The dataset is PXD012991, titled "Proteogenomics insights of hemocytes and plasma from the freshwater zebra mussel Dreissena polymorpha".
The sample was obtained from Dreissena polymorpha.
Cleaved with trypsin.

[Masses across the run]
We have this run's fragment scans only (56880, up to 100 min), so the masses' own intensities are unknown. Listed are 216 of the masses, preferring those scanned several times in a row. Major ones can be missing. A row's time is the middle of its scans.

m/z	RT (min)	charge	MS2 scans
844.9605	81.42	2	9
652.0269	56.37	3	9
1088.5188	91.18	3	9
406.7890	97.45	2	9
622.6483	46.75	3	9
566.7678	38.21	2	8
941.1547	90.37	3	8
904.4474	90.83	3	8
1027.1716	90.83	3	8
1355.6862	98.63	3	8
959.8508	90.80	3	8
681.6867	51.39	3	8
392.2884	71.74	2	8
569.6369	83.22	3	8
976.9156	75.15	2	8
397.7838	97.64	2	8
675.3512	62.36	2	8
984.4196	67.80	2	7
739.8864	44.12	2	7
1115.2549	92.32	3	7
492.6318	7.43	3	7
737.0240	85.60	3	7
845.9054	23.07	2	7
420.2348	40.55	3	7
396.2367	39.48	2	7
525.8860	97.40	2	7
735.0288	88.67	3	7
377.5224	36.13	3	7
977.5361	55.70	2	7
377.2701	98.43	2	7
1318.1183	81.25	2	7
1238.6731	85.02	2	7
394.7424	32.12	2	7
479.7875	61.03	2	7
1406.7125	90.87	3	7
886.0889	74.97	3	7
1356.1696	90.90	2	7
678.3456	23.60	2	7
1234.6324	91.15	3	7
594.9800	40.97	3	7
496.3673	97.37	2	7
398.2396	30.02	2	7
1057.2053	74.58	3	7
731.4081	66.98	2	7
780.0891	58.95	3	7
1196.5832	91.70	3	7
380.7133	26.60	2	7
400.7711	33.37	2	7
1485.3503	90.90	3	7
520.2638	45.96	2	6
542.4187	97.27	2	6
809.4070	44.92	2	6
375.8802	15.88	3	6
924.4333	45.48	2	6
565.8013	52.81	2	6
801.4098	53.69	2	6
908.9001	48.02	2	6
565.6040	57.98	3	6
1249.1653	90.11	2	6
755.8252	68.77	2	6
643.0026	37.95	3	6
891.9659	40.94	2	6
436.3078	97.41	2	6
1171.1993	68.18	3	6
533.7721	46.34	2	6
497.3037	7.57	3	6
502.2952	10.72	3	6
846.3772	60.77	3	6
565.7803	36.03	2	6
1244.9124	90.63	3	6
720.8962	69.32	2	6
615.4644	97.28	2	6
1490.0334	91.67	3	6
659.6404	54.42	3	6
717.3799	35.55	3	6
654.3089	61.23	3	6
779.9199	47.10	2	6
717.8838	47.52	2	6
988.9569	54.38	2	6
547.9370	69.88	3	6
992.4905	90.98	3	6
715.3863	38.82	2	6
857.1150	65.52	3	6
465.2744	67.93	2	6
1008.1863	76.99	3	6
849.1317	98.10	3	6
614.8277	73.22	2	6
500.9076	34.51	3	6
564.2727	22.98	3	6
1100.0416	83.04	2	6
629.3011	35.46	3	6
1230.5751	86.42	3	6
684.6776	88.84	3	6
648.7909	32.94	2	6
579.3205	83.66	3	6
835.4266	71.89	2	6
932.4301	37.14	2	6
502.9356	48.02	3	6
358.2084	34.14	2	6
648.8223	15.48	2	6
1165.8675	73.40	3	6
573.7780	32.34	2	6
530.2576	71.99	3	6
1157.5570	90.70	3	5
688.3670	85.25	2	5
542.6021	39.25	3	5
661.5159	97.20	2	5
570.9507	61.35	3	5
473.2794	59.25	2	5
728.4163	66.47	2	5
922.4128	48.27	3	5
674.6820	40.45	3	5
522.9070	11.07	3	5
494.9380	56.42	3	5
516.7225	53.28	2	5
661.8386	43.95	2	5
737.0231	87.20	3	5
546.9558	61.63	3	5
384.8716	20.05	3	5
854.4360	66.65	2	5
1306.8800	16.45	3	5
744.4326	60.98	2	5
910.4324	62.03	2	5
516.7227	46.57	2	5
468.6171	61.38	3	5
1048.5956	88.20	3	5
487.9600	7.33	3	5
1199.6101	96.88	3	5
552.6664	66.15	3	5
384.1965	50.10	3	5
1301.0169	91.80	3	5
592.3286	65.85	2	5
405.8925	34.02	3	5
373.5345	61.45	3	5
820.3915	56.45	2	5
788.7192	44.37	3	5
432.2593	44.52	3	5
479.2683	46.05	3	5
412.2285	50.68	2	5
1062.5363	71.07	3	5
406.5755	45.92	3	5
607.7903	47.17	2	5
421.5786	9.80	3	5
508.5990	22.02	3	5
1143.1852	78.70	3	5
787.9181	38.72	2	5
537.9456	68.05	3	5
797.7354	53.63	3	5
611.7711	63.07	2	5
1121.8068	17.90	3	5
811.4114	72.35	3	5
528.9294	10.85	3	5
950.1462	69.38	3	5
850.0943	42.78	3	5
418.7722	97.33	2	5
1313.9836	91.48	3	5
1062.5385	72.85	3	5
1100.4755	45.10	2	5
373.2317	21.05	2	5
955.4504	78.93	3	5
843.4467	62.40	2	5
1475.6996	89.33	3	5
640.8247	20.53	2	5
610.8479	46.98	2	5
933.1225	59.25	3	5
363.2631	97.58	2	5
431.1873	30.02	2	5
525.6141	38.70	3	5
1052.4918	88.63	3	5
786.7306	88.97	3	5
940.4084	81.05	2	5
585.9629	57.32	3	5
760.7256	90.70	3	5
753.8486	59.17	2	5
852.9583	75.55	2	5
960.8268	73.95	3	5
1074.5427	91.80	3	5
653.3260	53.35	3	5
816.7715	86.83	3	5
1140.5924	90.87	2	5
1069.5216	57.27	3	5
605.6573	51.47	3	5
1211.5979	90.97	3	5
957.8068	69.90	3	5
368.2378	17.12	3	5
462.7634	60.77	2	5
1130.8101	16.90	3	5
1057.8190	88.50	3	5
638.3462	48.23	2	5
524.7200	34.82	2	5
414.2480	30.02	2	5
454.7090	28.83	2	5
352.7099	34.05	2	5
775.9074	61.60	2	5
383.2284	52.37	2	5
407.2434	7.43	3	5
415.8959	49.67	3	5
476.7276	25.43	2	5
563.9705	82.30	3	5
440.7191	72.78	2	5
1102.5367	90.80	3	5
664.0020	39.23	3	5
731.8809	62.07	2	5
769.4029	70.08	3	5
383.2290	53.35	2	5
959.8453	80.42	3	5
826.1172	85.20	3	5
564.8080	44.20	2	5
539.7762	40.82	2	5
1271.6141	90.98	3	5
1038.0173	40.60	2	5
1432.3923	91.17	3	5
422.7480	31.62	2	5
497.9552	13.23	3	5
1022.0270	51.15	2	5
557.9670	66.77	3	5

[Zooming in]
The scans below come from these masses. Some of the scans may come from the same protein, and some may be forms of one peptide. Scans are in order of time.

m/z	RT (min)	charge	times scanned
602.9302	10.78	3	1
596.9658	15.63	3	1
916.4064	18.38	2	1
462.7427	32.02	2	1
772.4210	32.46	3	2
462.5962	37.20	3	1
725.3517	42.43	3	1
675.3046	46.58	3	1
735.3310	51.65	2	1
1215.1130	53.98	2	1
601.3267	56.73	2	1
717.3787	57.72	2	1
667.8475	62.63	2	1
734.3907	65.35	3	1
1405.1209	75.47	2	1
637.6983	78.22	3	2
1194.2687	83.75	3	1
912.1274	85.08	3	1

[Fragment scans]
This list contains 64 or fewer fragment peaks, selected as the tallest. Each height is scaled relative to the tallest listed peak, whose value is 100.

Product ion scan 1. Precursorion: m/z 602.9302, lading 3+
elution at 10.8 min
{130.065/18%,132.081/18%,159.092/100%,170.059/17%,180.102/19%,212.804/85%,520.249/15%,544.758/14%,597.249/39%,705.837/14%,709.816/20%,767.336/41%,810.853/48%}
Match: WSDNTDRHSSTGSGGSR (fairly confident)
Protein: B30.2/SPRY domain-containing protein (DPMN_094977, A0A9D4R3C2)
Fragment matches: 520.249: y6 | 544.758: y11++ | 709.816: y14++ | 767.336: y15++ | 810.853: y16++ | 597.249: p-NH3+++ | 159.092: imm. W

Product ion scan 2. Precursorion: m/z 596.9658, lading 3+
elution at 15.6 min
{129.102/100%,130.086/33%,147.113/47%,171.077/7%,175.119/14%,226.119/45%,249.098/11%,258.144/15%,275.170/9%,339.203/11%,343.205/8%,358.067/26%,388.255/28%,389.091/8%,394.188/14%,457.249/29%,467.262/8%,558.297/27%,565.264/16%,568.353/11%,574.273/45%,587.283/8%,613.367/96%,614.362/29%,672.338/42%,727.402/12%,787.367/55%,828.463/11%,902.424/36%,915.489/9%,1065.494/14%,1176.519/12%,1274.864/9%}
Match: RVSNTNDSSTNPQIQK (confident)
Protein: SH2 domain-containing protein (DPMN_110729, A0A9D4QNB0)
Fragment matches: 147.113: y1 | 275.170: y2 | 388.255: y3 | 613.367: y5 | 727.402: y6 | 828.463: y7 | 915.489: y8 | 343.205: b3 | 457.249: b4 | 558.297: b5 | 672.338: b6 | 787.367: b7 | 394.188: b7++ | 1176.519: b11 | 129.102: y1-H2O | 130.086: y1-NH3 | 258.144: y2-NH3 | 226.119: internal PQ | 339.203: internal PQI | 467.262: internal PQIQ

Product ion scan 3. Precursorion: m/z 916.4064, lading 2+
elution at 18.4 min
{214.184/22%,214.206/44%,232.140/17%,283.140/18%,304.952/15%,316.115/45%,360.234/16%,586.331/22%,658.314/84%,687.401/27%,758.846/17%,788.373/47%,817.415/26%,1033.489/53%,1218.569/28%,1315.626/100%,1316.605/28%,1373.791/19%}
Match: [+42.0106]-SADSNPGQSEGSSPEKGR (fairly confident)
Protein: MIF4G domain-containing protein (DPMN_091574, A0A9D4R036)
Fragment matches: 232.140: y2 | 360.234: y3 | 586.331: y5 | 817.415: y8 | 1033.489: y10 | 1218.569: y12 | 1315.626: y13 | 658.314: y13++ | 758.846: y15++ | 316.115: b3 | 283.140: internal PGQ

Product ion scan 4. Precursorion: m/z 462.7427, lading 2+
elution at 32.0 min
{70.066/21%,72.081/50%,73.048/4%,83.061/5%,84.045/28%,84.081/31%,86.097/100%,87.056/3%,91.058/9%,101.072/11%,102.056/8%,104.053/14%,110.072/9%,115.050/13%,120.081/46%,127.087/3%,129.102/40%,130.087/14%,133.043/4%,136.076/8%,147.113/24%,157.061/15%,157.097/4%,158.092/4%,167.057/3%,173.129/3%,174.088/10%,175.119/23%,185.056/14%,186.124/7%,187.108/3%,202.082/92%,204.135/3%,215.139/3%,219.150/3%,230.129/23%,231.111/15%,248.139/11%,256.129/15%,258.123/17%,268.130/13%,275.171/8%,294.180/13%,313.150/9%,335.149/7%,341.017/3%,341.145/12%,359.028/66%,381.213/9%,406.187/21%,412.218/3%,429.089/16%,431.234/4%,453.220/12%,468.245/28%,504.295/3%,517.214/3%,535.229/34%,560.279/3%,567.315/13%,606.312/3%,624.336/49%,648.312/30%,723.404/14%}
Match: SNVGVSSFK (confident)
Protein: Uncharacterized protein (DPMN_059917, A0A9D4HH28)
Fragment matches: 147.113: y1 | 294.180: y2 | 381.213: y3 | 468.245: y4 | 567.315: y5 | 624.336: y6 | 723.404: y7 | 202.082: b2 | 129.102: y1-H2O | 130.087: y1-NH3 | 185.056: b2-NH3 | 341.145: b4-NH3 | 174.088: a2 | 72.081: imm. V | 84.081: imm. K-NH3 | 87.056: imm. N | 120.081: imm. F

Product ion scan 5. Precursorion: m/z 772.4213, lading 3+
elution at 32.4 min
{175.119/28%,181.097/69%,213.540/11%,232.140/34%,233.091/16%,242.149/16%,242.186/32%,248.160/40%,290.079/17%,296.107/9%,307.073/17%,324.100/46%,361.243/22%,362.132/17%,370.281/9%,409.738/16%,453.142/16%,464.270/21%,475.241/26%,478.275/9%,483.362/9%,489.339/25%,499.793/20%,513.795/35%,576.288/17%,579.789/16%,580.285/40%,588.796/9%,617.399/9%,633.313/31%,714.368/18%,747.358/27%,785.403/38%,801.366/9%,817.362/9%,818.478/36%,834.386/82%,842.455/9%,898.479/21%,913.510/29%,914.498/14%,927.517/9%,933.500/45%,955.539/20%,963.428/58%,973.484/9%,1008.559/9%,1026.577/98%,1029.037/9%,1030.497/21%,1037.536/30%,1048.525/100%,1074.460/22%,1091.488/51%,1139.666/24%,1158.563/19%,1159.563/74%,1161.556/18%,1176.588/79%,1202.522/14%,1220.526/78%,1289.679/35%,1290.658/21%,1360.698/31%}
Match: [+42.0106]-AKSQVKLGTPSQPIMTGVTSSR (doubtful)
Protein: E3 ubiquitin-protein ligase (DPMN_038207, A0A9D4RQH1), if the peptide is right
Fragment matches: 175.119: y1 | 1048.525: y10 | 1176.588: y11 | 588.796: y11++ | 1037.536: y20++ | 242.149: b2 | 955.539: b9 | 478.275: b9++ | 933.500: b18++ | 1158.563: y11-H2O | 1159.563: y11-NH3 | 579.789: y11-H2O++ | 580.285: y11-NH3++ | 1029.037: y20-NH3++

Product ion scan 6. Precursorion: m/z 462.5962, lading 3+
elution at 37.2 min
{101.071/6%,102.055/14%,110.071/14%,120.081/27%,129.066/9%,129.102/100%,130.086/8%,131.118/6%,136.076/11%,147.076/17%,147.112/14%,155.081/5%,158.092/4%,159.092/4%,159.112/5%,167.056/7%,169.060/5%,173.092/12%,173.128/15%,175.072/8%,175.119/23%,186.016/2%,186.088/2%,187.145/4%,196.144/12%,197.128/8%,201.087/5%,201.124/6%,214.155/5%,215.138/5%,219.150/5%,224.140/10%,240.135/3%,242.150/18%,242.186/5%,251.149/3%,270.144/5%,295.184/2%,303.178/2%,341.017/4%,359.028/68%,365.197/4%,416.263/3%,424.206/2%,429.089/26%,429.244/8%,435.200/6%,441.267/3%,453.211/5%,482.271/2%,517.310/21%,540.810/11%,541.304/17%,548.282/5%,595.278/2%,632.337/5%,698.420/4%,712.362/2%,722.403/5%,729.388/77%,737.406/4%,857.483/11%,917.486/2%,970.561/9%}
Match: SSIQLKPDTLQR (confident)
Protein: SH2 domain-containing protein (DPMN_110729, A0A9D4QNB0)
Fragment matches: 175.119: y1 | 303.178: y2 | 416.263: y3 | 517.310: y4 | 632.337: y5 | 729.388: y6 | 365.197: y6++ | 857.483: y7 | 429.244: y7++ | 970.561: y8 | 175.072: b2 | 158.092: y1-NH3 | 712.362: y6-NH3 | 540.810: y9-H2O++ | 541.304: y9-NH3++ | 270.144: b3-H2O | 737.406: b7-NH3 | 147.076: a2 | 101.071: imm. Q

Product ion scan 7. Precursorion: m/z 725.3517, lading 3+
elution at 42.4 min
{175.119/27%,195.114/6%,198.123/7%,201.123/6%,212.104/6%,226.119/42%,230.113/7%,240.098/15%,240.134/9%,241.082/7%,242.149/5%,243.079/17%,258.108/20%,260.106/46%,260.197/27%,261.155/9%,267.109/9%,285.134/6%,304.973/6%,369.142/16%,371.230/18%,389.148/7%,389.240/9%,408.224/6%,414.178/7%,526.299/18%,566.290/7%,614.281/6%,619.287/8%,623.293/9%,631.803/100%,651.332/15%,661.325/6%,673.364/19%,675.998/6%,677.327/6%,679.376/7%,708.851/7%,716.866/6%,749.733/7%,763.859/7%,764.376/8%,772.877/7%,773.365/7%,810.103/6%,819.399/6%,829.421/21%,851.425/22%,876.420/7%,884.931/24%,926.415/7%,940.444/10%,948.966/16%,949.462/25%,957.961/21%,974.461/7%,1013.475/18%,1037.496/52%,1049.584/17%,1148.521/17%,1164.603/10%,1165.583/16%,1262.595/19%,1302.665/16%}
Match: MQEQLQDHDFTKFHELK (confident)
Protein: Achaete scute target 1 (DPMN_089034, A0A9D4KXE8)
Fragment matches: 260.197: y2 | 389.240: y3 | 526.299: y4 | 673.364: y5 | 1049.584: y8 | 1164.603: y9 | 651.332: y10++ | 708.851: y11++ | 772.877: y12++ | 829.421: y13++ | 957.961: y15++ | 260.106: b2 | 389.148: b3 | 371.230: y3-H2O | 884.931: y14-NH3++ | 948.966: y15-H2O++ | 949.462: y15-NH3++ | 1013.475: y16-NH3++ | 243.079: b2-NH3 | 414.178: internal FHE

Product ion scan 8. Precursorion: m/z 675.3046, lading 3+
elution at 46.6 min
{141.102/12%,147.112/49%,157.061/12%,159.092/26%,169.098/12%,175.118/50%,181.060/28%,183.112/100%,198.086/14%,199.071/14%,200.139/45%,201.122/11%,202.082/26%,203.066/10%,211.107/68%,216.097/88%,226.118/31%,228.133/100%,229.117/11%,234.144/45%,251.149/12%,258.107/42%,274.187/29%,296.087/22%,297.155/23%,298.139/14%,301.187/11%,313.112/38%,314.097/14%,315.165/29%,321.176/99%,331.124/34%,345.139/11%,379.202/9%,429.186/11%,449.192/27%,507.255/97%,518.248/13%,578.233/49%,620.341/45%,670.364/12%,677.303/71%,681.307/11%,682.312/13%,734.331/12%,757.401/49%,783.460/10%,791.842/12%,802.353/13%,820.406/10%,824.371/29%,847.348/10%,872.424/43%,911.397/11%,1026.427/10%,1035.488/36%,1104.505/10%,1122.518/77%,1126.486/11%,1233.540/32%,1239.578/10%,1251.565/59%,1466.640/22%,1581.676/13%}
Match: LNSQDSQESYDHLWSSK (confident)
Protein: SH2 domain-containing protein (DPMN_110729, A0A9D4QNB0)
Fragment matches: 147.112: y1 | 234.144: y2 | 321.176: y3 | 507.255: y4 | 620.341: y5 | 757.401: y6 | 379.202: y6++ | 872.424: y7 | 1035.488: y8 | 518.248: y8++ | 1122.518: y9 | 1251.565: y10 | 1466.640: y12 | 1581.676: y13 | 228.133: b2 | 315.165: b3 | 1104.505: y9-H2O | 1233.540: y10-H2O | 681.307: y11-H2O++ | 211.107: b2-NH3 | 297.155: b3-H2O | 298.139: b3-NH3 | 200.139: a2 | 198.086: internal SQ-H2O | 202.082: internal NS | 203.066: internal DS | 216.097: internal SQ | 251.149: internal HL | 258.107: internal QE | 313.112: internal SQD-H2O | 331.124: internal SQD | 345.139: internal SQE | 159.092: imm. W

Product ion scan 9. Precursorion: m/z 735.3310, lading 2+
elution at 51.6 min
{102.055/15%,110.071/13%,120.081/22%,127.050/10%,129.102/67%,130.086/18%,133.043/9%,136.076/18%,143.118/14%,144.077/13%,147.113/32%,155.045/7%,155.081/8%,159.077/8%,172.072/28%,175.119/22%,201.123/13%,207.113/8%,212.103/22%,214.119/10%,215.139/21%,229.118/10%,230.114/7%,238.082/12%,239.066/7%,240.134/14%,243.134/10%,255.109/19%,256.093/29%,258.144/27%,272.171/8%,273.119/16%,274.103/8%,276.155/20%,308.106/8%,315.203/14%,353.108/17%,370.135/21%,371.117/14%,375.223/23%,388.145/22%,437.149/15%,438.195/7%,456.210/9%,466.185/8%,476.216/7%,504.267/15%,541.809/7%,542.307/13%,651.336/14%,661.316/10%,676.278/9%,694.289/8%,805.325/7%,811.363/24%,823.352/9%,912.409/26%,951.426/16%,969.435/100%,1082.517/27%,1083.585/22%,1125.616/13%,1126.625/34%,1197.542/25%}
Match: NGTDLGTC[+57.0215]FEVEK (confident)
Protein: B30.2/SPRY domain-containing protein (DPMN_094977, A0A9D4R3C2)
Fragment matches: 147.113: y1 | 276.155: y2 | 375.223: y3 | 504.267: y4 | 651.336: y5 | 811.363: y6 | 912.409: y7 | 969.435: y8 | 1082.517: y9 | 1197.542: y10 | 172.072: b2 | 273.119: b3 | 388.145: b4 | 129.102: y1-H2O | 130.086: y1-NH3 | 258.144: y2-H2O | 951.426: y8-H2O | 476.216: y8-H2O++ | 155.045: b2-NH3 | 255.109: b3-H2O | 256.093: b3-NH3 | 370.135: b4-H2O | 371.117: b4-NH3 | 144.077: a2 | 159.077: internal GT | 201.123: internal DL-CO | 229.118: internal DL | 274.103: internal GTD | 308.106: internal C[+57.0215]F | 437.149: internal C[+57.0215]FE | 102.055: imm. E | 120.081: imm. F | 133.043: imm. C(cam)

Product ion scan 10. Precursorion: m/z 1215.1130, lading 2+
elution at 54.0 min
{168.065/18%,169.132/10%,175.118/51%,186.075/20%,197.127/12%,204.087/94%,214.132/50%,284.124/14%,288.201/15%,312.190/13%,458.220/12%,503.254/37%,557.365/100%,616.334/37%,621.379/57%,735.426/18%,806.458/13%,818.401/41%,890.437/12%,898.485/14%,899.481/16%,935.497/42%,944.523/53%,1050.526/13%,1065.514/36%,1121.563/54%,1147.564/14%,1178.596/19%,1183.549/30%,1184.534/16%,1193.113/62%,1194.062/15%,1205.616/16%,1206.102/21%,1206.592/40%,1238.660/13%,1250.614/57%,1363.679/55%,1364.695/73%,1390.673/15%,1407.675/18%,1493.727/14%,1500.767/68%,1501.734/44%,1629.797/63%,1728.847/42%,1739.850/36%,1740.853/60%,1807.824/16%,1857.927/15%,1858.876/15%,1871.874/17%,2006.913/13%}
Match: LTENLEVEHLEADEANPHVLR with an M+1 precursor (confident)
Protein: B30.2/SPRY domain-containing protein (DPMN_094977, A0A9D4R3C2)
Fragment matches: 175.118: y1 | 288.201: y2 | 621.379: y5 | 735.426: y6 | 806.458: y7 | 935.497: y8 | 1050.526: y9 | 1121.563: y10 | 1250.614: y11 | 1363.679: y12 | 1500.767: y13 | 1629.797: y14 | 1728.847: y15 | 1857.927: y16 | 458.220: b4 | 1065.514: b9 | 1178.596: b10 | 1493.727: b13 | 1807.824: b16 | 197.127: b2-H2O | 1205.616: p-H2O++ | 1206.102: p-NH3++

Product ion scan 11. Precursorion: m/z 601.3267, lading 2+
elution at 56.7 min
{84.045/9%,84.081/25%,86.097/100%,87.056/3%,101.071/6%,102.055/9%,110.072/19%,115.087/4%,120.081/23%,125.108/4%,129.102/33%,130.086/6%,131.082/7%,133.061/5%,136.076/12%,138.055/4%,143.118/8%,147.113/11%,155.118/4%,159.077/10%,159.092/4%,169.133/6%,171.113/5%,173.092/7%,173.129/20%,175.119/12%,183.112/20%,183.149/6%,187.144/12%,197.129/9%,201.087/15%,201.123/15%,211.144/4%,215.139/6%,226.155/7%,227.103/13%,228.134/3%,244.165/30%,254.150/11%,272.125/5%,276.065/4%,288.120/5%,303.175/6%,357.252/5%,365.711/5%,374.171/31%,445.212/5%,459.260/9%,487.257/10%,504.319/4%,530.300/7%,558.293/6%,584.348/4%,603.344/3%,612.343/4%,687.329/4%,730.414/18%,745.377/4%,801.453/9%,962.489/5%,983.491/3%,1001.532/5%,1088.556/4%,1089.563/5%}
Match: LSAEAPEFIPK (confident)
Protein: MIF4G domain-containing protein (DPMN_091574, A0A9D4R036)
Fragment matches: 147.113: y1 | 244.165: y2 | 357.252: y3 | 504.319: y4 | 730.414: y6 | 365.711: y6++ | 801.453: y7 | 1001.532: y9 | 1088.556: y10 | 201.123: b2 | 129.102: y1-H2O | 130.086: y1-NH3 | 226.155: y2-H2O | 183.112: b2-H2O | 254.150: b3-H2O | 173.129: a2 | 131.082: internal SA-CO | 159.077: internal SA | 173.092: internal AE-CO | 183.149: internal IP-CO | 201.087: internal AE | 211.144: internal IP | 227.103: internal PE | 272.125: internal AEA | 288.120: internal SAE | 374.171: internal PEF | 445.212: internal APEF | 487.257: internal PEFI | 84.045: imm. E-H2O | 84.081: imm. K-NH3 | 86.097: imm. L/I | 102.055: imm. E | 120.081: imm. F | 1089.563: y10 iso1

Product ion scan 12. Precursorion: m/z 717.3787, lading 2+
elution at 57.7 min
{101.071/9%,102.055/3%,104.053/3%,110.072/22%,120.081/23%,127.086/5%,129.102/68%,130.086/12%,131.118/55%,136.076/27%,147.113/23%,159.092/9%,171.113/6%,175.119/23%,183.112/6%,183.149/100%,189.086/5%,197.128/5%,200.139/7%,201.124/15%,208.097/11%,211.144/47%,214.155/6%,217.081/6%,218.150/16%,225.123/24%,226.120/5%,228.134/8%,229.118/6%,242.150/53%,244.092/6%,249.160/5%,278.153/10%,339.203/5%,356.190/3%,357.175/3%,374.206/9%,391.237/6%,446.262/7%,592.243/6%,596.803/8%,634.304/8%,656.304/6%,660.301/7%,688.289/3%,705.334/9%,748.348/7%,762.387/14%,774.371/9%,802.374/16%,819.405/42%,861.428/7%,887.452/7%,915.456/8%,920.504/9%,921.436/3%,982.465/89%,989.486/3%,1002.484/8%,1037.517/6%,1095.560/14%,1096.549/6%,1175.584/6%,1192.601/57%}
Match: LQPIYGGANEIMK (confident)
Protein: Long-chain specific acyl-CoA dehydrogenase, mitochondrial (DPMN_077922, A0A9D3YPJ5)
Fragment matches: 147.113: y1 | 278.153: y2 | 391.237: y3 | 762.387: y7 | 819.405: y8 | 982.465: y9 | 1095.560: y10 | 1192.601: y11 | 596.803: y11++ | 242.150: b2 | 339.203: b3 | 129.102: y1-H2O | 130.086: y1-NH3 | 802.374: y8-NH3 | 1175.584: y11-NH3 | 225.123: b2-NH3 | 214.155: a2 | 183.149: internal PI-CO | 211.144: internal PI | 226.120: internal QP | 244.092: internal NE | 357.175: internal NEI | 374.206: internal PIY | 101.071: imm. Q | 102.055: imm. E | 104.053: imm. M | 136.076: imm. Y

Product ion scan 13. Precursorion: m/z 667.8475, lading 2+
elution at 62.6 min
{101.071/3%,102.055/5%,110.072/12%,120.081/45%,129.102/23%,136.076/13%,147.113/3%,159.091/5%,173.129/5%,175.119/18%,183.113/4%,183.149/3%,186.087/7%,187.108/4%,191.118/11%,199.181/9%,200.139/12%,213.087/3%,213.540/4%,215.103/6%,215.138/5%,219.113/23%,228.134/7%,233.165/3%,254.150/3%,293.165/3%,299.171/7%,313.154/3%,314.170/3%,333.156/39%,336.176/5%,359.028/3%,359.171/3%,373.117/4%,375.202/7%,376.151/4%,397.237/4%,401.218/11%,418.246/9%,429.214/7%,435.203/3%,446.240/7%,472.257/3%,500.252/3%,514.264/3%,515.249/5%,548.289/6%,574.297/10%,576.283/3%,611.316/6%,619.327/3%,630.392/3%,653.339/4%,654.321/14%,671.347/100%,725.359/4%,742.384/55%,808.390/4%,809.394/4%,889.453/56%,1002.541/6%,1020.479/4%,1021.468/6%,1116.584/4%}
Match: FANLFAPPSQSR (confident)
Protein: Uncharacterized protein (DPMN_059917, A0A9D4HH28)
Fragment matches: 175.119: y1 | 574.297: y5 | 671.347: y6 | 336.176: y6++ | 742.384: y7 | 889.453: y8 | 1002.541: y9 | 1116.584: y10 | 219.113: b2 | 333.156: b3 | 446.240: b4 | 653.339: y6-H2O | 654.321: y6-NH3 | 725.359: y7-NH3 | 429.214: b4-NH3 | 576.283: b5-NH3 | 191.118: a2 | 418.246: a4 | 186.087: internal AN | 200.139: internal NL-CO | 228.134: internal NL | 299.171: internal ANL | 375.202: internal NLF | 101.071: imm. Q | 120.081: imm. F

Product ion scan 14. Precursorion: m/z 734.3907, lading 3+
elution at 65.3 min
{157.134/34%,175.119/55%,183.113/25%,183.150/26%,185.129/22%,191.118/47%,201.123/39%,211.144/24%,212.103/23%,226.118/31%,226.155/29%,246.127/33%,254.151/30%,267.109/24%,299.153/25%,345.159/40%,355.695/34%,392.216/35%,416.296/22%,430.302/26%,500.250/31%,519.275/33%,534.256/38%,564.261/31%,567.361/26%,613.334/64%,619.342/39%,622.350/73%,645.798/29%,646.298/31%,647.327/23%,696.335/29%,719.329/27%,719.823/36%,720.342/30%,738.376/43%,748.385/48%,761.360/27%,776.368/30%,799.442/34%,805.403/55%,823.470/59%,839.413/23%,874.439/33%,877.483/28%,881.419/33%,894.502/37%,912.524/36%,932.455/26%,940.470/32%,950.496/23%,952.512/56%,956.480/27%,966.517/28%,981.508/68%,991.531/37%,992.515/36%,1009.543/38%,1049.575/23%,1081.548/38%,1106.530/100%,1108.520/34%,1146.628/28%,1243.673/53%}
Match: IDRDLPLEEQNFYHGLLK with an M+1 precursor (confident)
Protein: SH2 domain-containing protein (DPMN_110729, A0A9D4QNB0)
Fragment matches: 430.302: y4 | 567.361: y5 | 877.483: y7 | 991.531: y8 | 500.250: b4 | 613.334: b5 | 355.695: b6++ | 823.470: b7 | 952.512: b8 | 1081.548: b9 | 201.123: a2

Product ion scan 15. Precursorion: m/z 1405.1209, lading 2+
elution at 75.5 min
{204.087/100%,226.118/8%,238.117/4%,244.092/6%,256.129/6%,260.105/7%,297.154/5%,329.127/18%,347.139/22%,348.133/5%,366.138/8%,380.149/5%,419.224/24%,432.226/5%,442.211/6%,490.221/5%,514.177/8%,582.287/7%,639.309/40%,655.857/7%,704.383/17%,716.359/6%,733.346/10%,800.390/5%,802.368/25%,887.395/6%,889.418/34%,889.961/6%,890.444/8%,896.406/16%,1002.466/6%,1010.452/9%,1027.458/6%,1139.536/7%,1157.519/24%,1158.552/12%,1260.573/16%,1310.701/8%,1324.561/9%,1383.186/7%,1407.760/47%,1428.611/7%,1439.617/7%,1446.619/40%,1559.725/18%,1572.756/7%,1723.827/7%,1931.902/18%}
Match: VGWSTDDNNM[+15.9949]LLGEEELSYGYGGTGK with an M+1 precursor (leaning)
Protein: B30.2/SPRY domain-containing protein (DPMN_094977, A0A9D4R3C2), if the peptide is right
Fragment matches: 419.224: y5 | 582.287: y6 | 639.309: y7 | 802.368: y8 | 1260.573: y12 | 1446.619: y14 | 1559.725: y15 | 1428.611: y14-H2O

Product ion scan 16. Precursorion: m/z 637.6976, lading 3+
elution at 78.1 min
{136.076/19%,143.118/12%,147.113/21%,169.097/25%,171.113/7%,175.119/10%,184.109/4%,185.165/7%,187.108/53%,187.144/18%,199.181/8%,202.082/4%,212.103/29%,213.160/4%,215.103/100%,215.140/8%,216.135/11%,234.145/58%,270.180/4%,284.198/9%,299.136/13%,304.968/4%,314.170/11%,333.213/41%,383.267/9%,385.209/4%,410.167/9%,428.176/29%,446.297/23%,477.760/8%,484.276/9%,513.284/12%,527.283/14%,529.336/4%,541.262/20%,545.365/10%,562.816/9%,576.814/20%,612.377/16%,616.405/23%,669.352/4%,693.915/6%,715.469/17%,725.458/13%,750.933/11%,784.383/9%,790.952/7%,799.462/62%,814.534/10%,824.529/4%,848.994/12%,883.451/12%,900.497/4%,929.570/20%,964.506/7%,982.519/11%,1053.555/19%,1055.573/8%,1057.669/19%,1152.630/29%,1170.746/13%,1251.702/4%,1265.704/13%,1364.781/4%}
Match: VDVPNSEIKDVVAVIVSK (leaning)
Fragment matches: 147.113: y1 | 234.145: y2 | 333.213: y3 | 446.297: y4 | 545.365: y5 | 616.405: y6 | 715.469: y7 | 814.534: y8 | 929.570: y9 | 1057.669: y10 | 529.336: y10++ | 1170.746: y11 | 693.915: y13++ | 750.933: y14++ | 799.462: y15++ | 848.994: y16++ | 215.103: b2 | 314.170: b3 | 982.519: b9 | 216.135: y2-H2O | 215.140: y4-NH3++ | 790.952: y15-NH3++ | 964.506: b9-H2O | 187.108: a2 | 143.118: internal VA-CO | 171.113: internal VA | 184.109: internal PN-CO | 185.165: internal VI-CO | 202.082: internal NS | 212.103: internal PN | 213.160: internal VI | 270.180: internal VVA | 284.198: internal AVI | 299.136: internal PNS | 383.267: internal VAVI | 385.209: internal DVVA | 428.176: internal PNSE | 541.262: internal PNSEI

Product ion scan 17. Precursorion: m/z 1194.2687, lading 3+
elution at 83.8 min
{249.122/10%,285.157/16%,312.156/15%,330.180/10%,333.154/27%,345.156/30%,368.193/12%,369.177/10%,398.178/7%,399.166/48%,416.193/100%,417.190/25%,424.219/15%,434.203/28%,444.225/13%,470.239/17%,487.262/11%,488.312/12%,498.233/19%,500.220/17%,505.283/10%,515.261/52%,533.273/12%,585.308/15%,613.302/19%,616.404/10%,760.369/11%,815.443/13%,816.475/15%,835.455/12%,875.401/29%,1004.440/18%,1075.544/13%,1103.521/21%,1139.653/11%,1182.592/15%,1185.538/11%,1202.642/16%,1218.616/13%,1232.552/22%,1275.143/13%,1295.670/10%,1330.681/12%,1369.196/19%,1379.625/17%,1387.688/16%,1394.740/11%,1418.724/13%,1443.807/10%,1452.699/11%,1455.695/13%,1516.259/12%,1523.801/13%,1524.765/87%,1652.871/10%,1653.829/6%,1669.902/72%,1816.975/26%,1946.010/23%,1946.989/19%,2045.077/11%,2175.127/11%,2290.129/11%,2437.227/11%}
Match: ANFTVPDVGMLFDEVEFPELQKEEAEKLVEK (confident)
Protein: B30.2/SPRY domain-containing protein (DPMN_094977, A0A9D4R3C2)
Fragment matches: 488.312: y4 | 616.404: y5 | 816.475: y7 | 1443.807: y12 | 1669.902: y14 | 835.455: y14++ | 1816.975: y15 | 1946.010: y16 | 2045.077: y17 | 1218.616: y20++ | 1275.143: y21++ | 1369.196: y23++ | 1418.724: y24++ | 1524.765: y26++ | 333.154: b3 | 434.203: b4 | 533.273: b5 | 1652.871: y14-NH3 | 1516.259: y26-NH3++ | 416.193: b4-H2O | 515.261: b5-H2O | 613.302: b6-NH3 | 249.122: internal FT | 312.156: internal VPD | 369.177: internal PDVG | 500.220: internal PDVGM

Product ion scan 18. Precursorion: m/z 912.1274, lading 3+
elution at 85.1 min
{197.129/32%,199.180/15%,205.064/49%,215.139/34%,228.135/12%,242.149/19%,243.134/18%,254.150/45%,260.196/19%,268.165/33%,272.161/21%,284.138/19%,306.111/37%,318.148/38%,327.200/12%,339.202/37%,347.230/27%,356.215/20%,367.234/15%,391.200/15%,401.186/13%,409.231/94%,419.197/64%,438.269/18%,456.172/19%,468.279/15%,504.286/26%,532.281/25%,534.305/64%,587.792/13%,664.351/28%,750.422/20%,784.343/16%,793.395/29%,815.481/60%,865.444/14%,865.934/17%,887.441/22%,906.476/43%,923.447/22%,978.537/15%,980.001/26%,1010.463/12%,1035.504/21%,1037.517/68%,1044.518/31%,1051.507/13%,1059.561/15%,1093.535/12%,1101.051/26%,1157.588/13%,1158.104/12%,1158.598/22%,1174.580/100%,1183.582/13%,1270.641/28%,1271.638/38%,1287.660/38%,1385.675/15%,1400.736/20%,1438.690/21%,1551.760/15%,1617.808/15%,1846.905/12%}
Match: APVAVPWYEGILSEEDLDIIDPHR (fairly confident)
Protein: E3 ubiquitin-protein ligase (DPMN_038207, A0A9D4RQH1)
Fragment matches: 409.231: y3 | 750.422: y6 | 865.444: y7 | 978.537: y8 | 1438.690: y12 | 1551.760: y13 | 268.165: b3 | 339.202: b4 | 438.269: b5 | 1271.638: b23-H2O++

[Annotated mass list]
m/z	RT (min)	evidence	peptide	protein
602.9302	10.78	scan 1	WSDNTDRHSSTGSGGSR	B30.2/SPRY domain-containing protein (A0A9D4R3C2)
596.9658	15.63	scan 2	RVSNTNDSSTNPQIQK	SH2 domain-containing protein (A0A9D4QNB0)
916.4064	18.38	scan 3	[+42.0106]-SADSNPGQSEGSSPEKGR	MIF4G domain-containing protein (A0A9D4R036)
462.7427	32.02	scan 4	SNVGVSSFK	Uncharacterized protein (A0A9D4HH28)
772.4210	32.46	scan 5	[+42.0106]-AKSQVKLGTPSQPIMTGVTSSR (only a guess)	E3 ubiquitin-protein ligase (A0A9D4RQH1), if the peptide is right
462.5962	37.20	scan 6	SSIQLKPDTLQR	SH2 domain-containing protein (A0A9D4QNB0)
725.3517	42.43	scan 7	MQEQLQDHDFTKFHELK	Achaete scute target 1 (A0A9D4KXE8)
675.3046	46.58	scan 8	LNSQDSQESYDHLWSSK	SH2 domain-containing protein (A0A9D4QNB0)
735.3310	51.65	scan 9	NGTDLGTC[+57.0215]FEVEK	B30.2/SPRY domain-containing protein (A0A9D4R3C2)
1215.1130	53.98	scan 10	LTENLEVEHLEADEANPHVLR with an M+1 precursor	B30.2/SPRY domain-containing protein (A0A9D4R3C2)
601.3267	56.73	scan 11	LSAEAPEFIPK	MIF4G domain-containing protein (A0A9D4R036)
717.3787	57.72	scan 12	LQPIYGGANEIMK	Long-chain specific acyl-CoA dehydrogenase, mitochondrial (A0A9D3YPJ5)
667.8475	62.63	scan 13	FANLFAPPSQSR	Uncharacterized protein (A0A9D4HH28)
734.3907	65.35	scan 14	IDRDLPLEEQNFYHGLLK with an M+1 precursor	SH2 domain-containing protein (A0A9D4QNB0)
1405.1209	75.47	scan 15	VGWSTDDNNM[+15.9949]LLGEEELSYGYGGTGK with an M+1 precursor (uncertain)	B30.2/SPRY domain-containing protein (A0A9D4R3C2), if the peptide is right
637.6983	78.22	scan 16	VDVPNSEIKDVVAVIVSK (uncertain)	-
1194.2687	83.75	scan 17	ANFTVPDVGMLFDEVEFPELQKEEAEKLVEK	B30.2/SPRY domain-containing protein (A0A9D4R3C2)
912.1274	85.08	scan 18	APVAVPWYEGILSEEDLDIIDPHR	E3 ubiquitin-protein ligase (A0A9D4RQH1)

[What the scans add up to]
- Scans 1, 9, 10 and 17: 4 peptides of B30.2/SPRY domain-containing protein (DPMN_094977, A0A9D4R3C2). These scans cover residues 347-367, 431-443, 646-676 and 711-727 of its 1048 residues. Scan 15 may belong here too.
- Scans 2, 6, 8 and 14: 4 peptides of SH2 domain-containing protein (DPMN_110729, A0A9D4QNB0). These scans cover residues 210-226, 302-317, 406-417 and 479-496 of its 588 residues.
- Scans 3 and 11: 2 peptides of MIF4G domain-containing protein (DPMN_091574, A0A9D4R036). These scans cover residues 2-19 and 51-61 of its 461 residues.
- Scans 4 and 13: 2 peptides of Uncharacterized protein (DPMN_059917, A0A9D4HH28). These scans cover residues 138-146 and 323-334 of its 431 residues.